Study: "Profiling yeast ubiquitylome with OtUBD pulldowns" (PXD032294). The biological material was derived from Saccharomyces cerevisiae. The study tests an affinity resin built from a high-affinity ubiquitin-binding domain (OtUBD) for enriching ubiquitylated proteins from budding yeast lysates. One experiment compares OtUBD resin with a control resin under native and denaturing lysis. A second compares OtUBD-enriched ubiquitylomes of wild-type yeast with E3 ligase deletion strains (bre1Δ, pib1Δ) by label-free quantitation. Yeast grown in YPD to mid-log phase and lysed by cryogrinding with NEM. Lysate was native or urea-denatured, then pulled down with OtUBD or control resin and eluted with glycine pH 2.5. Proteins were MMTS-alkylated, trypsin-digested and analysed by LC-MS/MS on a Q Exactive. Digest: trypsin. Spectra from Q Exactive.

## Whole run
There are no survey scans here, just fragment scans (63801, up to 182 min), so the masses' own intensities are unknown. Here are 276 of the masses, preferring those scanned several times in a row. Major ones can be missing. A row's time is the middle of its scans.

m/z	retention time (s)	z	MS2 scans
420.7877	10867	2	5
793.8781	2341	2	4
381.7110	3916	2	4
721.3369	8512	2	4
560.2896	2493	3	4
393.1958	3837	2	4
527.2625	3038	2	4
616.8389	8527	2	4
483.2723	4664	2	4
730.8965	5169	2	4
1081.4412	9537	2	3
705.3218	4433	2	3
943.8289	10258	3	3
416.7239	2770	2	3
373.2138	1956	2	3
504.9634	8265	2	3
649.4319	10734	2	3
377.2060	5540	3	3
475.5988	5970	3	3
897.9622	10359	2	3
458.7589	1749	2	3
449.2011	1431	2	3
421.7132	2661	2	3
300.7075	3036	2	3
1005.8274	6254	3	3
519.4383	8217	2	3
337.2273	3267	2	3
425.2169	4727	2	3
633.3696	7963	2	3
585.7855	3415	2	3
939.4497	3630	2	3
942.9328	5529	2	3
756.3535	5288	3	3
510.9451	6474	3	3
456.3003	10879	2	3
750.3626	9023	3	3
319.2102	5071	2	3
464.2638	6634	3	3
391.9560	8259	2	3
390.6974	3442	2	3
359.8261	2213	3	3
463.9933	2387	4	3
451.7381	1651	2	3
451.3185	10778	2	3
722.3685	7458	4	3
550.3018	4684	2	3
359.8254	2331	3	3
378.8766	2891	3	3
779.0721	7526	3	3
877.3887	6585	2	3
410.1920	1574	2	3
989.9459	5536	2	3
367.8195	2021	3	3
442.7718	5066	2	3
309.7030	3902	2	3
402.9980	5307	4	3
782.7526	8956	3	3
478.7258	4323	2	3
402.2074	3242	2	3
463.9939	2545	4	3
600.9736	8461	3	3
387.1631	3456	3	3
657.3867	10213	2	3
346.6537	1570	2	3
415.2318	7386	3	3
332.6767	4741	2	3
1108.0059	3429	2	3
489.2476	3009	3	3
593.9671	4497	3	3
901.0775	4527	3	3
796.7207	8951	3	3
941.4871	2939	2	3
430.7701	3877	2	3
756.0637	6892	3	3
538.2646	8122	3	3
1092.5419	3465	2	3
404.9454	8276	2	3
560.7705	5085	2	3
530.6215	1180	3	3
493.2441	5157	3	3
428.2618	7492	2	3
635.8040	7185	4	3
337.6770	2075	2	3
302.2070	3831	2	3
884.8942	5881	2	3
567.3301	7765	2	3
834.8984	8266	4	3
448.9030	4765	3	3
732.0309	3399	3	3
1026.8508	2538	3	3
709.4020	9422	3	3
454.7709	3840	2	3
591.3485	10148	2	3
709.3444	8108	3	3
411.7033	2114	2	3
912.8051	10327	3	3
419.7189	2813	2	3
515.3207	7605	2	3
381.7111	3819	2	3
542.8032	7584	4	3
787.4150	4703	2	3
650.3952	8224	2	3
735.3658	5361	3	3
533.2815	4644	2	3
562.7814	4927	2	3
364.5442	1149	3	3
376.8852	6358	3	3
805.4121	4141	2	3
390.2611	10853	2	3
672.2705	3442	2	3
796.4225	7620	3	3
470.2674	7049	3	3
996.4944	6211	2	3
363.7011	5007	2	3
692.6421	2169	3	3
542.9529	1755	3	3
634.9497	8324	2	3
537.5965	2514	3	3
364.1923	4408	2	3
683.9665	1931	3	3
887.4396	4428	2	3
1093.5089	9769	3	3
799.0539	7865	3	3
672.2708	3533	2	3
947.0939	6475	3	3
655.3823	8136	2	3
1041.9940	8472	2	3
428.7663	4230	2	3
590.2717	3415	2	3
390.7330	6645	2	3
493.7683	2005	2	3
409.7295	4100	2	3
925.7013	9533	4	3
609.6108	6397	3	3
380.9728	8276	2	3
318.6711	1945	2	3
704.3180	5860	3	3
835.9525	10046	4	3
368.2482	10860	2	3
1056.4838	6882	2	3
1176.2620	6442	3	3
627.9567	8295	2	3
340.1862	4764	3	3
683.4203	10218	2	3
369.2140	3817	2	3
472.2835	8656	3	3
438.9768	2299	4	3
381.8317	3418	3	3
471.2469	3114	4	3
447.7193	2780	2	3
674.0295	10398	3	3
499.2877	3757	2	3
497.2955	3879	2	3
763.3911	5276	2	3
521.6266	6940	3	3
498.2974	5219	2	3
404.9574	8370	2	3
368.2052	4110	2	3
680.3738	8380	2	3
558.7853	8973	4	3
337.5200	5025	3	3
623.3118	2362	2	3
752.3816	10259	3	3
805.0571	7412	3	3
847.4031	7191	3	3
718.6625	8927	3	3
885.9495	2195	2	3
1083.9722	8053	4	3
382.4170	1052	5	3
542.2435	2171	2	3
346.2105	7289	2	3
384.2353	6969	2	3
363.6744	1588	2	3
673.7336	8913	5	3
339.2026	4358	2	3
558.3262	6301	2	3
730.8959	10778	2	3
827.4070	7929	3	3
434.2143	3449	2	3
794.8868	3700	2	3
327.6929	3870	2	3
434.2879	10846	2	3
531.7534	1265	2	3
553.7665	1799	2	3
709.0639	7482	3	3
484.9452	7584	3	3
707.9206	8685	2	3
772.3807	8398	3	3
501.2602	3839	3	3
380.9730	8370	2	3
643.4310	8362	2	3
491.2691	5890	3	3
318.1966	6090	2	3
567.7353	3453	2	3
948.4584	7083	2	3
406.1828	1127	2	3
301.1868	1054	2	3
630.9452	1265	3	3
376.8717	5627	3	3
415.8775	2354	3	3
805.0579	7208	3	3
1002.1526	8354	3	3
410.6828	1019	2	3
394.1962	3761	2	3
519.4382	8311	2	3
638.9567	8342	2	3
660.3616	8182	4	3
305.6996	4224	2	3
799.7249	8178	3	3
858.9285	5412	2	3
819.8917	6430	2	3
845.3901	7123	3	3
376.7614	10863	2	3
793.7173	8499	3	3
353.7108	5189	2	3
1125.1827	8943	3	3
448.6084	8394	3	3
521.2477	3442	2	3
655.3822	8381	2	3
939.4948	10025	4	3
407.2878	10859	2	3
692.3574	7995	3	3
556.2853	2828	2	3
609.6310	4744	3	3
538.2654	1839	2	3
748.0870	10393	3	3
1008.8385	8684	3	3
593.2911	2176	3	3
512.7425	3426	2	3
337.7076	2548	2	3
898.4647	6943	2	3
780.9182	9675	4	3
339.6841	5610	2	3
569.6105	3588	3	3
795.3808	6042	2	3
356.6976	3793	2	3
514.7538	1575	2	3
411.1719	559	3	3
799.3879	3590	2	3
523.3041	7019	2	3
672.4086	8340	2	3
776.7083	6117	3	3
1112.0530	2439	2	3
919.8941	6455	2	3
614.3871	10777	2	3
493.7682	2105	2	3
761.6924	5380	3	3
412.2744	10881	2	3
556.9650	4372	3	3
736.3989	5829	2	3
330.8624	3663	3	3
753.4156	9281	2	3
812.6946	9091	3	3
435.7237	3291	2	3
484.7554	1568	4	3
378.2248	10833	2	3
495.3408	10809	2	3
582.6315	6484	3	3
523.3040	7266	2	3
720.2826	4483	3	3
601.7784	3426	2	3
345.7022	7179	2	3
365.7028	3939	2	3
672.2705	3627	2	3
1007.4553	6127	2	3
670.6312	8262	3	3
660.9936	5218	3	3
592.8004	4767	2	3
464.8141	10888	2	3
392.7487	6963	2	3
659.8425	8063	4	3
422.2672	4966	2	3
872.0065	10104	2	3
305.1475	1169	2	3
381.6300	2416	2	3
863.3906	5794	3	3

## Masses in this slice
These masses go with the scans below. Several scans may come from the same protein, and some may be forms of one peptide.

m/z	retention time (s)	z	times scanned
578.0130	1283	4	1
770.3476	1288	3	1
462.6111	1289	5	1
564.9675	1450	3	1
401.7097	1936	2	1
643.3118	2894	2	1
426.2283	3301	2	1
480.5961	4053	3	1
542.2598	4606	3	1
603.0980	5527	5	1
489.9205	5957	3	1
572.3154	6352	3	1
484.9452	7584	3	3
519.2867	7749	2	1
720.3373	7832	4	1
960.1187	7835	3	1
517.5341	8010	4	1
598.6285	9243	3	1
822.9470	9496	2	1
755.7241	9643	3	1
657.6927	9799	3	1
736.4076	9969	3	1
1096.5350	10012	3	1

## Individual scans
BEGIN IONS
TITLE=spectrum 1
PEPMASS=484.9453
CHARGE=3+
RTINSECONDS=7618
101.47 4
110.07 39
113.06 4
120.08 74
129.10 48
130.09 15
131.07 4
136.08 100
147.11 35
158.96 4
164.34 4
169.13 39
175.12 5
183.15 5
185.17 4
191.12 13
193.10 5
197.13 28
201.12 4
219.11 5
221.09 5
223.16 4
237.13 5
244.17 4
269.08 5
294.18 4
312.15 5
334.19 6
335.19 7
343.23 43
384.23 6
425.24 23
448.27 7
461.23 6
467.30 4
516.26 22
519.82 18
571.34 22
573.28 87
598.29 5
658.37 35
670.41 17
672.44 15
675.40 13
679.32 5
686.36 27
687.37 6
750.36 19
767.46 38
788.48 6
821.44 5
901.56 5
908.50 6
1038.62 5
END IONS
Explained peaks:
y1 147.11
y3 343.23
y5 571.34
y6 670.41
y7 767.46
y7++ 384.23
b4 516.26
b5 573.28
b6 686.36
y1-H2O 129.10
y1-NH3 130.09
a6 658.37
internal-PV-CO 169.13
internal-PV 197.13
internal-DPV 312.15
internal-PVLD 425.24
immonium F 120.08
Call: RFPDGIPVLDPVK 99%
Source protein: ATP-dependent RNA helicase DOB1 (MTR4, P47047)

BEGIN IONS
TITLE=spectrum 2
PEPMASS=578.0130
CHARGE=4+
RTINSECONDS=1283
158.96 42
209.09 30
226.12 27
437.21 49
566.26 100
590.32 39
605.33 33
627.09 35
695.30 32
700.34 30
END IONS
Explained peaks:
y5 605.33
b4 437.21
b5 566.26
b6 695.30
Call: HGLEEEKEEHEENNSENKK 60%
Source protein: ATP-dependent RNA helicase DOB1 (MTR4, P47047), if the peptide is right

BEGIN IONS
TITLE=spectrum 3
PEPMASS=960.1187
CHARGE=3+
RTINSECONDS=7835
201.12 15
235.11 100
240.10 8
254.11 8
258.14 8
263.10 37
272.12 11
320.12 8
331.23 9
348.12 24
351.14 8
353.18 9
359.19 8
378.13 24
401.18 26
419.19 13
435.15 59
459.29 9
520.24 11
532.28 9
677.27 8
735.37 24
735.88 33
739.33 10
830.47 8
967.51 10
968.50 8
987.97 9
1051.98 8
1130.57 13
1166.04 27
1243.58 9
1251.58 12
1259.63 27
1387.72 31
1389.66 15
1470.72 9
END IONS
Explained peaks:
y3 331.23
y4 459.29
y7 830.47
y8 967.51
y9 1130.57
y10 1259.63
y11 1387.72
y17++ 1051.98
y19++ 1166.04
b2 263.10
b3 378.13
b4 435.15
b6 677.27
y12-NH3++ 735.37
a2 235.11
internal-KE 258.14
internal-FDG 320.12
y12-NH3++ M+1 735.88
Call: DFDGIEVEDEENVKEYHEIEQAIK 90%
Source protein: ATP-dependent RNA helicase DOB1 (MTR4, P47047)

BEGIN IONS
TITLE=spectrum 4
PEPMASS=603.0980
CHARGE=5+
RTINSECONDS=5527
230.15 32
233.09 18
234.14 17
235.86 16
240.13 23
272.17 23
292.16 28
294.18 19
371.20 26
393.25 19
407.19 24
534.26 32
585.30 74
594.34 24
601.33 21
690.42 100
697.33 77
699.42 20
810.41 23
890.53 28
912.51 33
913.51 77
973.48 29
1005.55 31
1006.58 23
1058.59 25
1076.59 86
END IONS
Explained peaks:
y2 234.14
y3 371.20
y4 534.26
y5 697.33
y6 810.41
y7 973.48
b2 233.09
internal-PFVEK 601.33
Call: TMTKPFVEKPVDGEDHNIYIYYHSK 90%
Source protein: Inositol hexakisphosphate and diphosphoinositol-pentakisphosphate kinase (VIP1, Q06685)

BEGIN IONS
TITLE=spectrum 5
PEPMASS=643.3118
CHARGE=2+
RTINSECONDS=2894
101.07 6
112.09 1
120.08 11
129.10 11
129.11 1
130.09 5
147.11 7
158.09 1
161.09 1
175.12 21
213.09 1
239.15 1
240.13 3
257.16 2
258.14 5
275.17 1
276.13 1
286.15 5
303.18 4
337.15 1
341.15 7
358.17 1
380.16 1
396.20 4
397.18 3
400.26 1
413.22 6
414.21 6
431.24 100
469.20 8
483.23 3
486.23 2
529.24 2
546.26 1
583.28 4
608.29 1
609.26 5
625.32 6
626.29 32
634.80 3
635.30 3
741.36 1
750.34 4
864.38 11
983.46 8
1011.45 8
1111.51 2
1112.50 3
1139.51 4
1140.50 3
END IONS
Explained peaks:
y1 147.11
y2 275.17
b6 750.34
b7 864.38
b8 1011.45
b9 1139.51
y1-H2O 129.10
y1-NH3 130.09
y2-H2O 257.16
y2-NH3 258.14
a2 161.09
a8 983.46
a9 1111.51
p-NH3++ 634.80
immonium Q 101.07
immonium R-NH3 112.09
immonium F 120.08
Call: STFREENFQK 90%
Source protein: ATP-dependent RNA helicase DOB1 (MTR4, P47047)

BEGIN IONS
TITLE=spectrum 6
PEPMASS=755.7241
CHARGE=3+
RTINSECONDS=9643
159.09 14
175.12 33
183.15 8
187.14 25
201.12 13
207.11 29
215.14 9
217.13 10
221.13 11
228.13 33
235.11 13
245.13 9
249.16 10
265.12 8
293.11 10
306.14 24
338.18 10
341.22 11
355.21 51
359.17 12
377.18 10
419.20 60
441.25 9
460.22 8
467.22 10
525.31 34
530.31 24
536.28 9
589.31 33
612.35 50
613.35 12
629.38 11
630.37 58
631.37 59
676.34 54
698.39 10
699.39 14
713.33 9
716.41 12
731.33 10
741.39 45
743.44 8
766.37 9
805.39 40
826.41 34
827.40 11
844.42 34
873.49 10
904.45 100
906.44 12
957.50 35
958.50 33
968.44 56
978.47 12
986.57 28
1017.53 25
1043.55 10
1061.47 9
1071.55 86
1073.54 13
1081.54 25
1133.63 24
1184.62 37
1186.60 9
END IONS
Explained peaks:
y1 175.12
y3 419.20
y5 589.31
y6 676.34
y7 805.39
y8 968.44
y9 1081.54
b4 467.22
b6 731.33
b7 844.42
b8 957.50
b9 1071.55
b9++ 536.28
b10 1184.62
y3-CH4SO 355.21
y5-CH4SO 525.31
y7-CH4SO 741.39
y8-CH4SO 904.45
y9-CH4SO 1017.53
b6-H2O 713.33
b7-H2O 826.41
a9 1043.55
internal-SHI 338.18
internal-LLN 341.22
Call: ESHIYTLLNIIYESGIPM[Oxidation]R 99%
Source protein: Inositol hexakisphosphate and diphosphoinositol-pentakisphosphate kinase (VIP1, Q06685)

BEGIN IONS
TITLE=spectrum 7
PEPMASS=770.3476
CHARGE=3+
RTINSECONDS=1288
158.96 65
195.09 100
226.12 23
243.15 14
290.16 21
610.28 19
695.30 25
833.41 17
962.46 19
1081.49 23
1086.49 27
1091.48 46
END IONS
Explained peaks:
y7 833.41
y8 962.46
y9 1091.48
y18++ 1086.49
b2 195.09
b6 695.30
b9 1081.49
b3-H2O 290.16
internal-NK 243.15
Call: HGLEEEKEEHEENNSENKK 90%
Source protein: ATP-dependent RNA helicase DOB1 (MTR4, P47047)

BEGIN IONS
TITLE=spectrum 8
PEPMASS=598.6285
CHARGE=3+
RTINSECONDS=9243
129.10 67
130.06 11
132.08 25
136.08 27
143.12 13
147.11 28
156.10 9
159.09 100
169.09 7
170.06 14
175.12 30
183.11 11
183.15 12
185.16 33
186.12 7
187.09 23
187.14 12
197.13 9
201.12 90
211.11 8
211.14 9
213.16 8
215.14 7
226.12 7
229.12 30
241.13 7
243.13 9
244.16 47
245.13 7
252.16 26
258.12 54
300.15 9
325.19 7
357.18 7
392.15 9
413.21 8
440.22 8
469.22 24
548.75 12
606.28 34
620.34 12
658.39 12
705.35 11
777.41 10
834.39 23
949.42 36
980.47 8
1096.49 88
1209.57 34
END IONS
Explained peaks:
y1 175.12
y3 469.22
y4 606.28
y5 705.35
y6 834.39
y7 949.42
y8 1096.49
y8++ 548.75
y9 1209.57
b2 229.12
b3 300.15
b2-H2O 211.11
a2 201.12
internal-VI-CO 185.16
internal-VI 213.16
internal-AW 258.12
internal-FDE 392.15
immonium Y 136.08
immonium W 159.09
Call: EVAWVIFDEVHYMR 99%
Source protein: ATP-dependent RNA helicase DOB1 (MTR4, P47047)

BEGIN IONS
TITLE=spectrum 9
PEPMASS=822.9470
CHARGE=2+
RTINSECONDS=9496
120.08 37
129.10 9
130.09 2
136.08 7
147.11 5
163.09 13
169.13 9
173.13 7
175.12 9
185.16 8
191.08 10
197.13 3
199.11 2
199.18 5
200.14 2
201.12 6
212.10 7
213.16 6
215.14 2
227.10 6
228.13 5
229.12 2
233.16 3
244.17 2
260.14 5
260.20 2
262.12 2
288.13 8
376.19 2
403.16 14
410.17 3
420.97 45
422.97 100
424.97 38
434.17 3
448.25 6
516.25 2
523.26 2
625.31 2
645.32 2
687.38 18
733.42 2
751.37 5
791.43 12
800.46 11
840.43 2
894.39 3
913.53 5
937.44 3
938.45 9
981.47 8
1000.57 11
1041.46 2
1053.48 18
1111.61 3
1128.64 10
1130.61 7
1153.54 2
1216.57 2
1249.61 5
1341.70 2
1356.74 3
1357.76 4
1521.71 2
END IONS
Explained peaks:
y1 175.12
y3 376.19
y6 687.38
y7 800.46
y8 913.53
y9 1000.57
y10 1128.64
y12 1356.74
b2 288.13
b3 403.16
b4 516.25
y10-NH3 1111.61
a2 260.14
Call: TWDIQSILPTLSNR at M+1 99%
Source protein: Inhibitory regulator protein IRA1 (IRA1, P18963)

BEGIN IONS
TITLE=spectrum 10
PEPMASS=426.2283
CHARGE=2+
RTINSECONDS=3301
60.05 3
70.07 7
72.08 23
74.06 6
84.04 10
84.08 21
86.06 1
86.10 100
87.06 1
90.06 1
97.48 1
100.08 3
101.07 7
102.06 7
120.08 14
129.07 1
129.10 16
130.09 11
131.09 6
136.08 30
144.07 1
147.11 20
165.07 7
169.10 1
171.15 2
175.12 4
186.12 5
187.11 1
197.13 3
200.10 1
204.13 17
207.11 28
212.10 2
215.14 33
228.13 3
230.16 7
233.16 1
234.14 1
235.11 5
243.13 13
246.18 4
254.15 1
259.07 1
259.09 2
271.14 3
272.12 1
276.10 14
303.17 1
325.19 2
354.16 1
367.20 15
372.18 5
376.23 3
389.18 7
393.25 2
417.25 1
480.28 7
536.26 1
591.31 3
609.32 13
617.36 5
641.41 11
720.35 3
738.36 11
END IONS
Explained peaks:
y1 147.11
y2 204.13
y3 367.20
y4 480.28
y5 609.32
y6 738.36
b2 243.13
b3 372.18
y1-H2O 129.10
y1-NH3 130.09
y2-H2O 186.12
y2-NH3 187.11
y5-H2O 591.31
y6-H2O 720.35
b3-H2O 354.16
a2 215.14
internal-EE 259.09
immonium E-H2O 84.04
immonium K-NH3 84.08
immonium L/I 86.10
immonium E 102.06
immonium Y 136.08
Call: LEELYGK 99%
Source protein: ATP-dependent RNA helicase DOB1 (MTR4, P47047)

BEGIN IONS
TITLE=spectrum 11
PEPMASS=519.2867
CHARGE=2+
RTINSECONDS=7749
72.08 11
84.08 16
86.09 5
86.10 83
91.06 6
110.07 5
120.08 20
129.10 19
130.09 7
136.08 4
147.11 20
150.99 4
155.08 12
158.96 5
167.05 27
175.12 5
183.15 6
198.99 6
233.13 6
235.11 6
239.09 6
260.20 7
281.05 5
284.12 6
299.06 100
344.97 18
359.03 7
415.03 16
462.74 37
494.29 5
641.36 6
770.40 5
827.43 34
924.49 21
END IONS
Explained peaks:
y1 147.11
y2 260.20
y4 494.29
y5 641.36
y6 770.40
y7 827.43
y8 924.49
y8++ 462.74
y1-H2O 129.10
y1-NH3 130.09
a2 183.15
internal-PG 155.08
internal-FS 235.11
internal-PGE 284.12
immonium K-NH3 84.08
immonium L/I 86.10
immonium F 120.08
Call: LPGEFSFLK 99%
Source protein: Inhibitory regulator protein IRA1 (IRA1, P18963)

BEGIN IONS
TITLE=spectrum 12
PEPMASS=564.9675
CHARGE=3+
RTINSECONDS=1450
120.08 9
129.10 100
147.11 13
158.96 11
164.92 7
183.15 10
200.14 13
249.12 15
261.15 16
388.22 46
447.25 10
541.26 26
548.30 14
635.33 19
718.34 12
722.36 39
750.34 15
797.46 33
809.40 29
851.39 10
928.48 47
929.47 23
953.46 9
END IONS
Explained peaks:
y1 147.11
y2 261.15
y4 447.25
y5 548.30
y6 635.33
y7 722.36
y8 809.40
y10 953.46
b8 797.46
y1-H2O 129.10
Call: LKRPASSGSSSSTSVNK 99%
Source protein: Inositol hexakisphosphate and diphosphoinositol-pentakisphosphate kinase (VIP1, Q06685)

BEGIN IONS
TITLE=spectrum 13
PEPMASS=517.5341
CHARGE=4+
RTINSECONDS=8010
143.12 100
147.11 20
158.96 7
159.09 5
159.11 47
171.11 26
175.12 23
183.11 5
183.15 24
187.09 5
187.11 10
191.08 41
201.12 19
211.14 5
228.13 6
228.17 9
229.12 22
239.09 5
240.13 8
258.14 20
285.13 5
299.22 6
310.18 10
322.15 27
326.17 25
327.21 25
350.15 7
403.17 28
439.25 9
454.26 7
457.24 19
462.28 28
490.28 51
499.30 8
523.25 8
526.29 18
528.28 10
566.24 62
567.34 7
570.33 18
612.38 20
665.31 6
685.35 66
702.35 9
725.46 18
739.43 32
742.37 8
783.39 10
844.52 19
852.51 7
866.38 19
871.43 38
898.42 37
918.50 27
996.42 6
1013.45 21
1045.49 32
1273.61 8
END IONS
Explained peaks:
y1 147.11
y4 526.29
y6 783.39
y7 898.42
y8 1045.49
y8++ 523.25
y10 1273.61
y12++ 742.37
b2 171.11
b3 258.14
b3-H2O 240.13
b6-NH3 567.34
a2 143.12
internal-PLD 326.17
internal-PLDI 439.25
internal-KPLD 454.26
Call: GLSVVKPLDIFDQEHIEK 99%
Source protein: Inhibitory regulator protein IRA1 (IRA1, P18963)

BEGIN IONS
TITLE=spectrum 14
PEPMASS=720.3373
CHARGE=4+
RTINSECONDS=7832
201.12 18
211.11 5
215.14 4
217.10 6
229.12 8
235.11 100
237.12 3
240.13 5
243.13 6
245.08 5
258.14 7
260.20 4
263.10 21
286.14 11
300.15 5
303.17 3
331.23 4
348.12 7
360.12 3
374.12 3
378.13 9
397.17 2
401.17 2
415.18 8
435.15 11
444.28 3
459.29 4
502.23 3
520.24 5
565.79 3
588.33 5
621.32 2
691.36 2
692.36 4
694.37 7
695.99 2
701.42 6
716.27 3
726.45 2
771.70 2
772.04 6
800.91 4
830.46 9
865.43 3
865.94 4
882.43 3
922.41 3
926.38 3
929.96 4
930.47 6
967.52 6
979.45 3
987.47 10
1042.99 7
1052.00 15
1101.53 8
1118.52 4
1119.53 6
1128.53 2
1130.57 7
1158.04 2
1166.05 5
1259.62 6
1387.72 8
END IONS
Same neutral mass as scan 3, in a different charge state and at about the same time. Shared peaks include that scan's y4, y7, y8, y9, y10, y11, y17++ and y19++.
Explained peaks:
y2 260.20
y3 331.23
y4 459.29
y5 588.33
y6 701.42
y7 830.46
y8 967.52
y9 1130.57
y9++ 565.79
y10 1259.62
y11 1387.72
y11++ 694.37
y13++ 800.91
y14++ 865.43
y15++ 929.96
y16++ 987.47
y17++ 1052.00
y18++ 1101.53
y19++ 1166.05
b2 263.10
b3 378.13
b4 435.15
y10-H2O++ 621.32
y17-H2O++ 1042.99
b3-H2O 360.12
a2 235.11
internal-EV-CO 201.12
internal-EV-H2O 211.11
internal-IE-CO 215.14
internal-EV 229.12
internal-KE-H2O 240.13
internal-IE 243.13
internal-ED 245.08
internal-KE 258.14
internal-DGI 286.14
internal-GIE 300.15
internal-EDE 374.12
internal-DGIE 415.18
y14++ M+1 865.94
Call: DFDGIEVEDEENVKEYHEIEQAIK 99%
Source protein: ATP-dependent RNA helicase DOB1 (MTR4, P47047)

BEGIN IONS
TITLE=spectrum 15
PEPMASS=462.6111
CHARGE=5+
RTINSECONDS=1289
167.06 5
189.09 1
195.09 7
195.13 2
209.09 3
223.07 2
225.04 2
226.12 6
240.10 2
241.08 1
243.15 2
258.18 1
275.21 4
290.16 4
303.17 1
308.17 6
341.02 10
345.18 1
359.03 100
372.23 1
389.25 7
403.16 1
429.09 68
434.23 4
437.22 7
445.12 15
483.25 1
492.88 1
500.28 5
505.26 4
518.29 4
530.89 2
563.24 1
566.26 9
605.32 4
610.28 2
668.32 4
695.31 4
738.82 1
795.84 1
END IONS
Explained peaks:
y2 275.21
y3 389.25
y3++ 195.13
y4 518.29
y5 605.32
y5++ 303.17
b2 195.09
b3 308.17
b4 437.22
b5 566.26
b6 695.31
b12++ 738.82
b12+++ 492.88
b13++ 795.84
b13+++ 530.89
y2-NH3 258.18
y3-NH3 372.23
y4-H2O 500.28
b3-H2O 290.16
Call: HGLEEEKEEHEENNSENKK 99%
Source protein: ATP-dependent RNA helicase DOB1 (MTR4, P47047)

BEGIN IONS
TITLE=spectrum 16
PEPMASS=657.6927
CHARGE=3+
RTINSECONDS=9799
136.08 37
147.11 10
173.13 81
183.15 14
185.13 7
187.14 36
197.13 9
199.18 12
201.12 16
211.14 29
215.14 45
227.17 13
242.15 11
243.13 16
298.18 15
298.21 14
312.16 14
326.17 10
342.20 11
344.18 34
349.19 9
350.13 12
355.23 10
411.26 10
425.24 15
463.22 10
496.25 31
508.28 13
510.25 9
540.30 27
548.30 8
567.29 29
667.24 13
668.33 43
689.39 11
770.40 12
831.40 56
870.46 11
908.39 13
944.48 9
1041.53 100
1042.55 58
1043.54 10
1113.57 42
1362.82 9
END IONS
Explained peaks:
y4 496.25
y5 567.29
y6 668.33
y7 831.40
y8 944.48
y9 1041.53
b3 350.13
b4 463.22
b6 689.39
internal-DLL 342.20
internal-LLQ 355.23
immonium Y 136.08
Call: FSDLLLQIPLYTAYSAR 99%
Source protein: Calcium-channel protein CCH1 (CCH1, P50077)

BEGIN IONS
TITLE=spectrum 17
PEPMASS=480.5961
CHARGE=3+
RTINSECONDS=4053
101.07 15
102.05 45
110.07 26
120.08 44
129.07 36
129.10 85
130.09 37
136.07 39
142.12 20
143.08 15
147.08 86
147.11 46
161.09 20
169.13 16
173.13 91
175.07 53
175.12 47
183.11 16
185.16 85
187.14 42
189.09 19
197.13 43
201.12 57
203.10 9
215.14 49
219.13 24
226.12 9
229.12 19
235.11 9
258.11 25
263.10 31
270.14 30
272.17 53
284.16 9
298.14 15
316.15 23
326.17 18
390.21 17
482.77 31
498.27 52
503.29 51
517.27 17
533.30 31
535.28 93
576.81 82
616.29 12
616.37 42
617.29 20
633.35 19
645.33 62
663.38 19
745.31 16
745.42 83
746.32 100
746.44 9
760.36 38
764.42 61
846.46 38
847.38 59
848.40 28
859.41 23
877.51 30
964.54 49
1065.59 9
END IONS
Explained peaks:
y1 147.11
y5 535.28
y6 663.38
y7 764.42
y8 877.51
y9 964.54
y9++ 482.77
y10 1065.59
y10++ 533.30
y11++ 576.81
y12++ 633.35
b2 175.07
y1-H2O 129.10
y1-NH3 130.09
y2-NH3 201.12
b3-H2O 270.14
a2 147.08
immonium Y 136.07
Call: SSLSTSLTKPYGAK 99%
Source protein: Calcium-channel protein CCH1 (CCH1, P50077)
Apparently also in the isolation window: ISDFPEPR, charge 2, m/z 480.74; its peaks: y1 175.12, y2 272.17, b3 316.15, y4 498.27, y5 645.33, y6 760.36

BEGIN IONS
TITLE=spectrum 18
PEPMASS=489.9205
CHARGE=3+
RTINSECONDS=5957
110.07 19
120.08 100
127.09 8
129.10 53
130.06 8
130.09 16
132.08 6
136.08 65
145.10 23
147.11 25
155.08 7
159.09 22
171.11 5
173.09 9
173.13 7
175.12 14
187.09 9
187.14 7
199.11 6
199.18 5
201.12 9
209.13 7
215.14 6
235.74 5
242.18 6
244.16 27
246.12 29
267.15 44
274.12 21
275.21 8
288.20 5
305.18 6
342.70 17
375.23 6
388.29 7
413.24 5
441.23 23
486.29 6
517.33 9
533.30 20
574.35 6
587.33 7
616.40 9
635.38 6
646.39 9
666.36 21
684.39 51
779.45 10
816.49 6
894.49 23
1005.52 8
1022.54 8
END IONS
Explained peaks:
y1 147.11
y2 275.21
y3 388.29
y4 517.33
y5 616.40
y7 894.49
y8 1022.54
b2 173.09
y1-H2O 129.10
y1-NH3 130.09
y8-NH3 1005.52
b2-H2O 155.08
a2 145.10
immonium Y 136.08
immonium W 159.09
Call: ATSWQDYVEIKK 99%
Source protein: S-formylglutathione hydrolase (YJL068C, P40363)

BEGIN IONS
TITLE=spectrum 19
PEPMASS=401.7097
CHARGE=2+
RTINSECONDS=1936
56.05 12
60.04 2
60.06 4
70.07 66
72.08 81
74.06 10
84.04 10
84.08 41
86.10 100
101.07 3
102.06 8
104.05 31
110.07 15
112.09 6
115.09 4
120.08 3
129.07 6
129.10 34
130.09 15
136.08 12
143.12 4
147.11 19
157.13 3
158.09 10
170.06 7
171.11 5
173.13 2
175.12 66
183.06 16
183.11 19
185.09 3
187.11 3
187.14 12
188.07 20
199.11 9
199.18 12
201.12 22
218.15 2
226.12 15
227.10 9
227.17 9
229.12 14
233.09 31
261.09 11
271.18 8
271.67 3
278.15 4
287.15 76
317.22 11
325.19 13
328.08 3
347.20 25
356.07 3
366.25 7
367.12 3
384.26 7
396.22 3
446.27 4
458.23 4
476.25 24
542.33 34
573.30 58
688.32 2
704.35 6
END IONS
Explained peaks:
y1 175.12
y3 347.20
y4 476.25
y5 573.30
y5++ 287.15
y6 688.32
b2 229.12
y1-NH3 158.09
y4-H2O 458.23
y5-H2O++ 278.15
a2 201.12
internal-PE-CO 199.11
internal-PE 227.10
immonium P 70.07
immonium T 74.06
immonium E-H2O 84.04
immonium L/I 86.10
immonium E 102.06
immonium R-NH3 112.09
Call: LDPETAR at M+1 85% / MEPQVAK 10%
Source protein: Protein SOP4 (SOP4, P39543)

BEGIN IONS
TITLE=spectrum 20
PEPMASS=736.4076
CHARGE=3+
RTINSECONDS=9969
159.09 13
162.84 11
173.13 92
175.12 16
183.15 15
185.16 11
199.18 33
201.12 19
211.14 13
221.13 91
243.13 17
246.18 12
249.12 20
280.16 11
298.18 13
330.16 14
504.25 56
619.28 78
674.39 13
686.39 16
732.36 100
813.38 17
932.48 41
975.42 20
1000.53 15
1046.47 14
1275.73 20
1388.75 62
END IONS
Explained peaks:
y1 175.12
y4 504.25
y5 619.28
y6 732.36
y8 932.48
y12 1388.75
b2 249.12
b11 1275.73
a2 221.13
internal-SI-CO 173.13
internal-PL-CO 183.15
internal-SI 201.12
internal-PL 211.14
internal-TDI 330.16
Call: TFTDIIKPLFVSILDSNQR 90%
Source protein: Inhibitory regulator protein IRA1 (IRA1, P18963)

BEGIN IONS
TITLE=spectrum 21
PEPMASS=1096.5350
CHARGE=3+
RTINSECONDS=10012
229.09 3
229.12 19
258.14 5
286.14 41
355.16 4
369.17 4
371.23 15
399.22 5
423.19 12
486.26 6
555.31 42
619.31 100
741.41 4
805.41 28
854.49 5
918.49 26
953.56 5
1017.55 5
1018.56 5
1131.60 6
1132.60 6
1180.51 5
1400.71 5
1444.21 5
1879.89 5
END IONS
Explained peaks:
y3 423.19
y5 619.31
y7 805.41
y8 918.49
y9 1017.55
y10 1132.60
b2 229.12
b3 286.14
b4 399.22
b5 486.26
y5-CH4SO 555.31
y7-CH4SO 741.41
y8-CH4SO 854.49
y9-CH4SO 953.56
a3 258.14
a4 371.23
y9 M+1 1018.56
Call: VEGISPEFMLEHSFFQFQN[Deamidated]VISVPVM[Oxidation]EK at M+2 35% / VEGISPEFMLEHSFFQ[Deamidated]FQNVISVPVM[Oxidation]EK at M+2 25% / VEGISPEFMLEHSFFQFQ[Deamidated]NVISVPVM[Oxidation]EK at M+2 20% / VEGISPEFMLEHSFFQFQNVISVPVM[Oxidation]EK at M+3 10%
Source protein: ATP-dependent RNA helicase DOB1 (MTR4, P47047)

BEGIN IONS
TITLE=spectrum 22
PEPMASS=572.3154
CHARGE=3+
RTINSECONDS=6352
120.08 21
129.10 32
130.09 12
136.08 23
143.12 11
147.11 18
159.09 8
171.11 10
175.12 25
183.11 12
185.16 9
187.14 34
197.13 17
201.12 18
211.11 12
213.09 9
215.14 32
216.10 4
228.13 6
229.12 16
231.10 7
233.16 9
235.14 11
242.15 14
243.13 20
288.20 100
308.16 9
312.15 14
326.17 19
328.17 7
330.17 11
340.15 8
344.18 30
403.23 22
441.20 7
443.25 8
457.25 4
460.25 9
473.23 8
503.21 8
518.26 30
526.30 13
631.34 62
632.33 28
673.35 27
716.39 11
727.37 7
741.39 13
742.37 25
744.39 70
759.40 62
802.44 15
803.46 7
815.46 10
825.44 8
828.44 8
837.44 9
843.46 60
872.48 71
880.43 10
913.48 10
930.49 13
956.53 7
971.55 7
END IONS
Explained peaks:
y1 175.12
y2 288.20
y3 403.23
y4 518.26
y5 631.34
y6 759.40
y7 872.48
y8 971.55
b6 673.35
b7 744.39
b8 843.46
y6-H2O 741.39
y6-NH3 742.37
b6-H2O++ 328.17
b7-NH3 727.37
b8-H2O 825.44
a7 716.39
a8 815.46
internal-AV-CO 143.12
internal-AV 171.11
internal-IS-H2O 183.11
internal-IS 201.12
internal-SQ 216.10
internal-LD 229.12
internal-IQ 242.15
internal-ISE-H2O 312.15
internal-ISE 330.17
Call: KISESQAVIQLDDLR 99%
Source protein: ATP-dependent RNA helicase DOB1 (MTR4, P47047)

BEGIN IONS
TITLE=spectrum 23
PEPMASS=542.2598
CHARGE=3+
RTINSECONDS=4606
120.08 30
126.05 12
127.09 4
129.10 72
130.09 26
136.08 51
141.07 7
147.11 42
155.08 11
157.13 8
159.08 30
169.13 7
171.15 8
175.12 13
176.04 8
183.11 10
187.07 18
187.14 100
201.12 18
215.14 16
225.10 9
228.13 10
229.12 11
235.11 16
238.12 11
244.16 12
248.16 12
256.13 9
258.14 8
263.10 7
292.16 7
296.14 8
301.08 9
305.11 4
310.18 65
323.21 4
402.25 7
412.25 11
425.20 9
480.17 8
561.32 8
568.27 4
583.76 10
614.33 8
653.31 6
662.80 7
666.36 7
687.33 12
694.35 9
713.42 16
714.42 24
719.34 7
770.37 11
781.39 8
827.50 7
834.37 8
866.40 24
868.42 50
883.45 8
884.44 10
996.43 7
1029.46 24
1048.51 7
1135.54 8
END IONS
Explained peaks:
y1 147.11
y2 248.16
y5 561.32
y9 1048.51
y10 1135.54
y10++ 568.27
b2 229.12
y1-H2O 129.10
y1-NH3 130.09
a2 201.12
immonium F 120.08
Call: LDFNSDDEKEALTK 90%
Source protein: ATP-dependent RNA helicase DOB1 (MTR4, P47047)

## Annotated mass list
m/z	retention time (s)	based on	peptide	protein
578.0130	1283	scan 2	HGLEEEKEEHEENNSENKK (uncertain)	MTR4, if the peptide is right
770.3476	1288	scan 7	HGLEEEKEEHEENNSENKK	MTR4
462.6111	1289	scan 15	HGLEEEKEEHEENNSENKK	MTR4
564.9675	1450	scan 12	LKRPASSGSSSSTSVNK	VIP1
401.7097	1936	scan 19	LDPETAR at M+1	SOP4
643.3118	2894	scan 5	STFREENFQK	MTR4
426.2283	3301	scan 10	LEELYGK	MTR4
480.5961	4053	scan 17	SSLSTSLTKPYGAK	CCH1
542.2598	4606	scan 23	LDFNSDDEKEALTK	MTR4
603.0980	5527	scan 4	TMTKPFVEKPVDGEDHNIYIYYHSK	VIP1
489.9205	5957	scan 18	ATSWQDYVEIKK	YJL068C
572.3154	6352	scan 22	KISESQAVIQLDDLR	MTR4
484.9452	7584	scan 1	RFPDGIPVLDPVK	MTR4
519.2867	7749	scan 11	LPGEFSFLK	IRA1
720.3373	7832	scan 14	DFDGIEVEDEENVKEYHEIEQAIK	MTR4
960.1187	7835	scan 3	DFDGIEVEDEENVKEYHEIEQAIK	MTR4
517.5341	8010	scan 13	GLSVVKPLDIFDQEHIEK	IRA1
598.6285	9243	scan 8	EVAWVIFDEVHYMR	MTR4
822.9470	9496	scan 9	TWDIQSILPTLSNR at M+1	IRA1
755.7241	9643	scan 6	ESHIYTLLNIIYESGIPM[Oxidation]R	VIP1
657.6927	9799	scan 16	FSDLLLQIPLYTAYSAR	CCH1
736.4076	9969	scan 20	TFTDIIKPLFVSILDSNQR	IRA1
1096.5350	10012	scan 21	VEGISPEFMLEHSFFQFQN[Deamidated]VISVPVM[Oxidation]EK at M+2 (uncertain)	MTR4

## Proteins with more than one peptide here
- Scans 1, 3, 5, 7, 8, 10, 14, 15, 21, 22 and 23: 9 peptides of ATP-dependent RNA helicase DOB1 (MTR4, P47047). These scans cover residues 43-61, 255-268, 346-355, 429-442, 596-623, 631-654, 800-812, 846-852 and 869-883 of its 1073 residues. Scan 2 may belong here too.
- Scans 4, 6 and 12: 3 peptides of Inositol hexakisphosphate and diphosphoinositol-pentakisphosphate kinase (VIP1, Q06685). These scans cover residues 343-367, 991-1009 and 1127-1143 of its 1146 residues.
- Scans 9, 11, 13 and 20: 4 peptides of Inhibitory regulator protein IRA1 (IRA1, P18963). These scans cover residues 901-914, 1071-1089, 1977-1985 and 3047-3064 of its 3092 residues.
- Scans 16 and 17: 2 peptides of Calcium-channel protein CCH1 (CCH1, P50077). These scans cover residues 464-477 and 1897-1913 of its 2039 residues.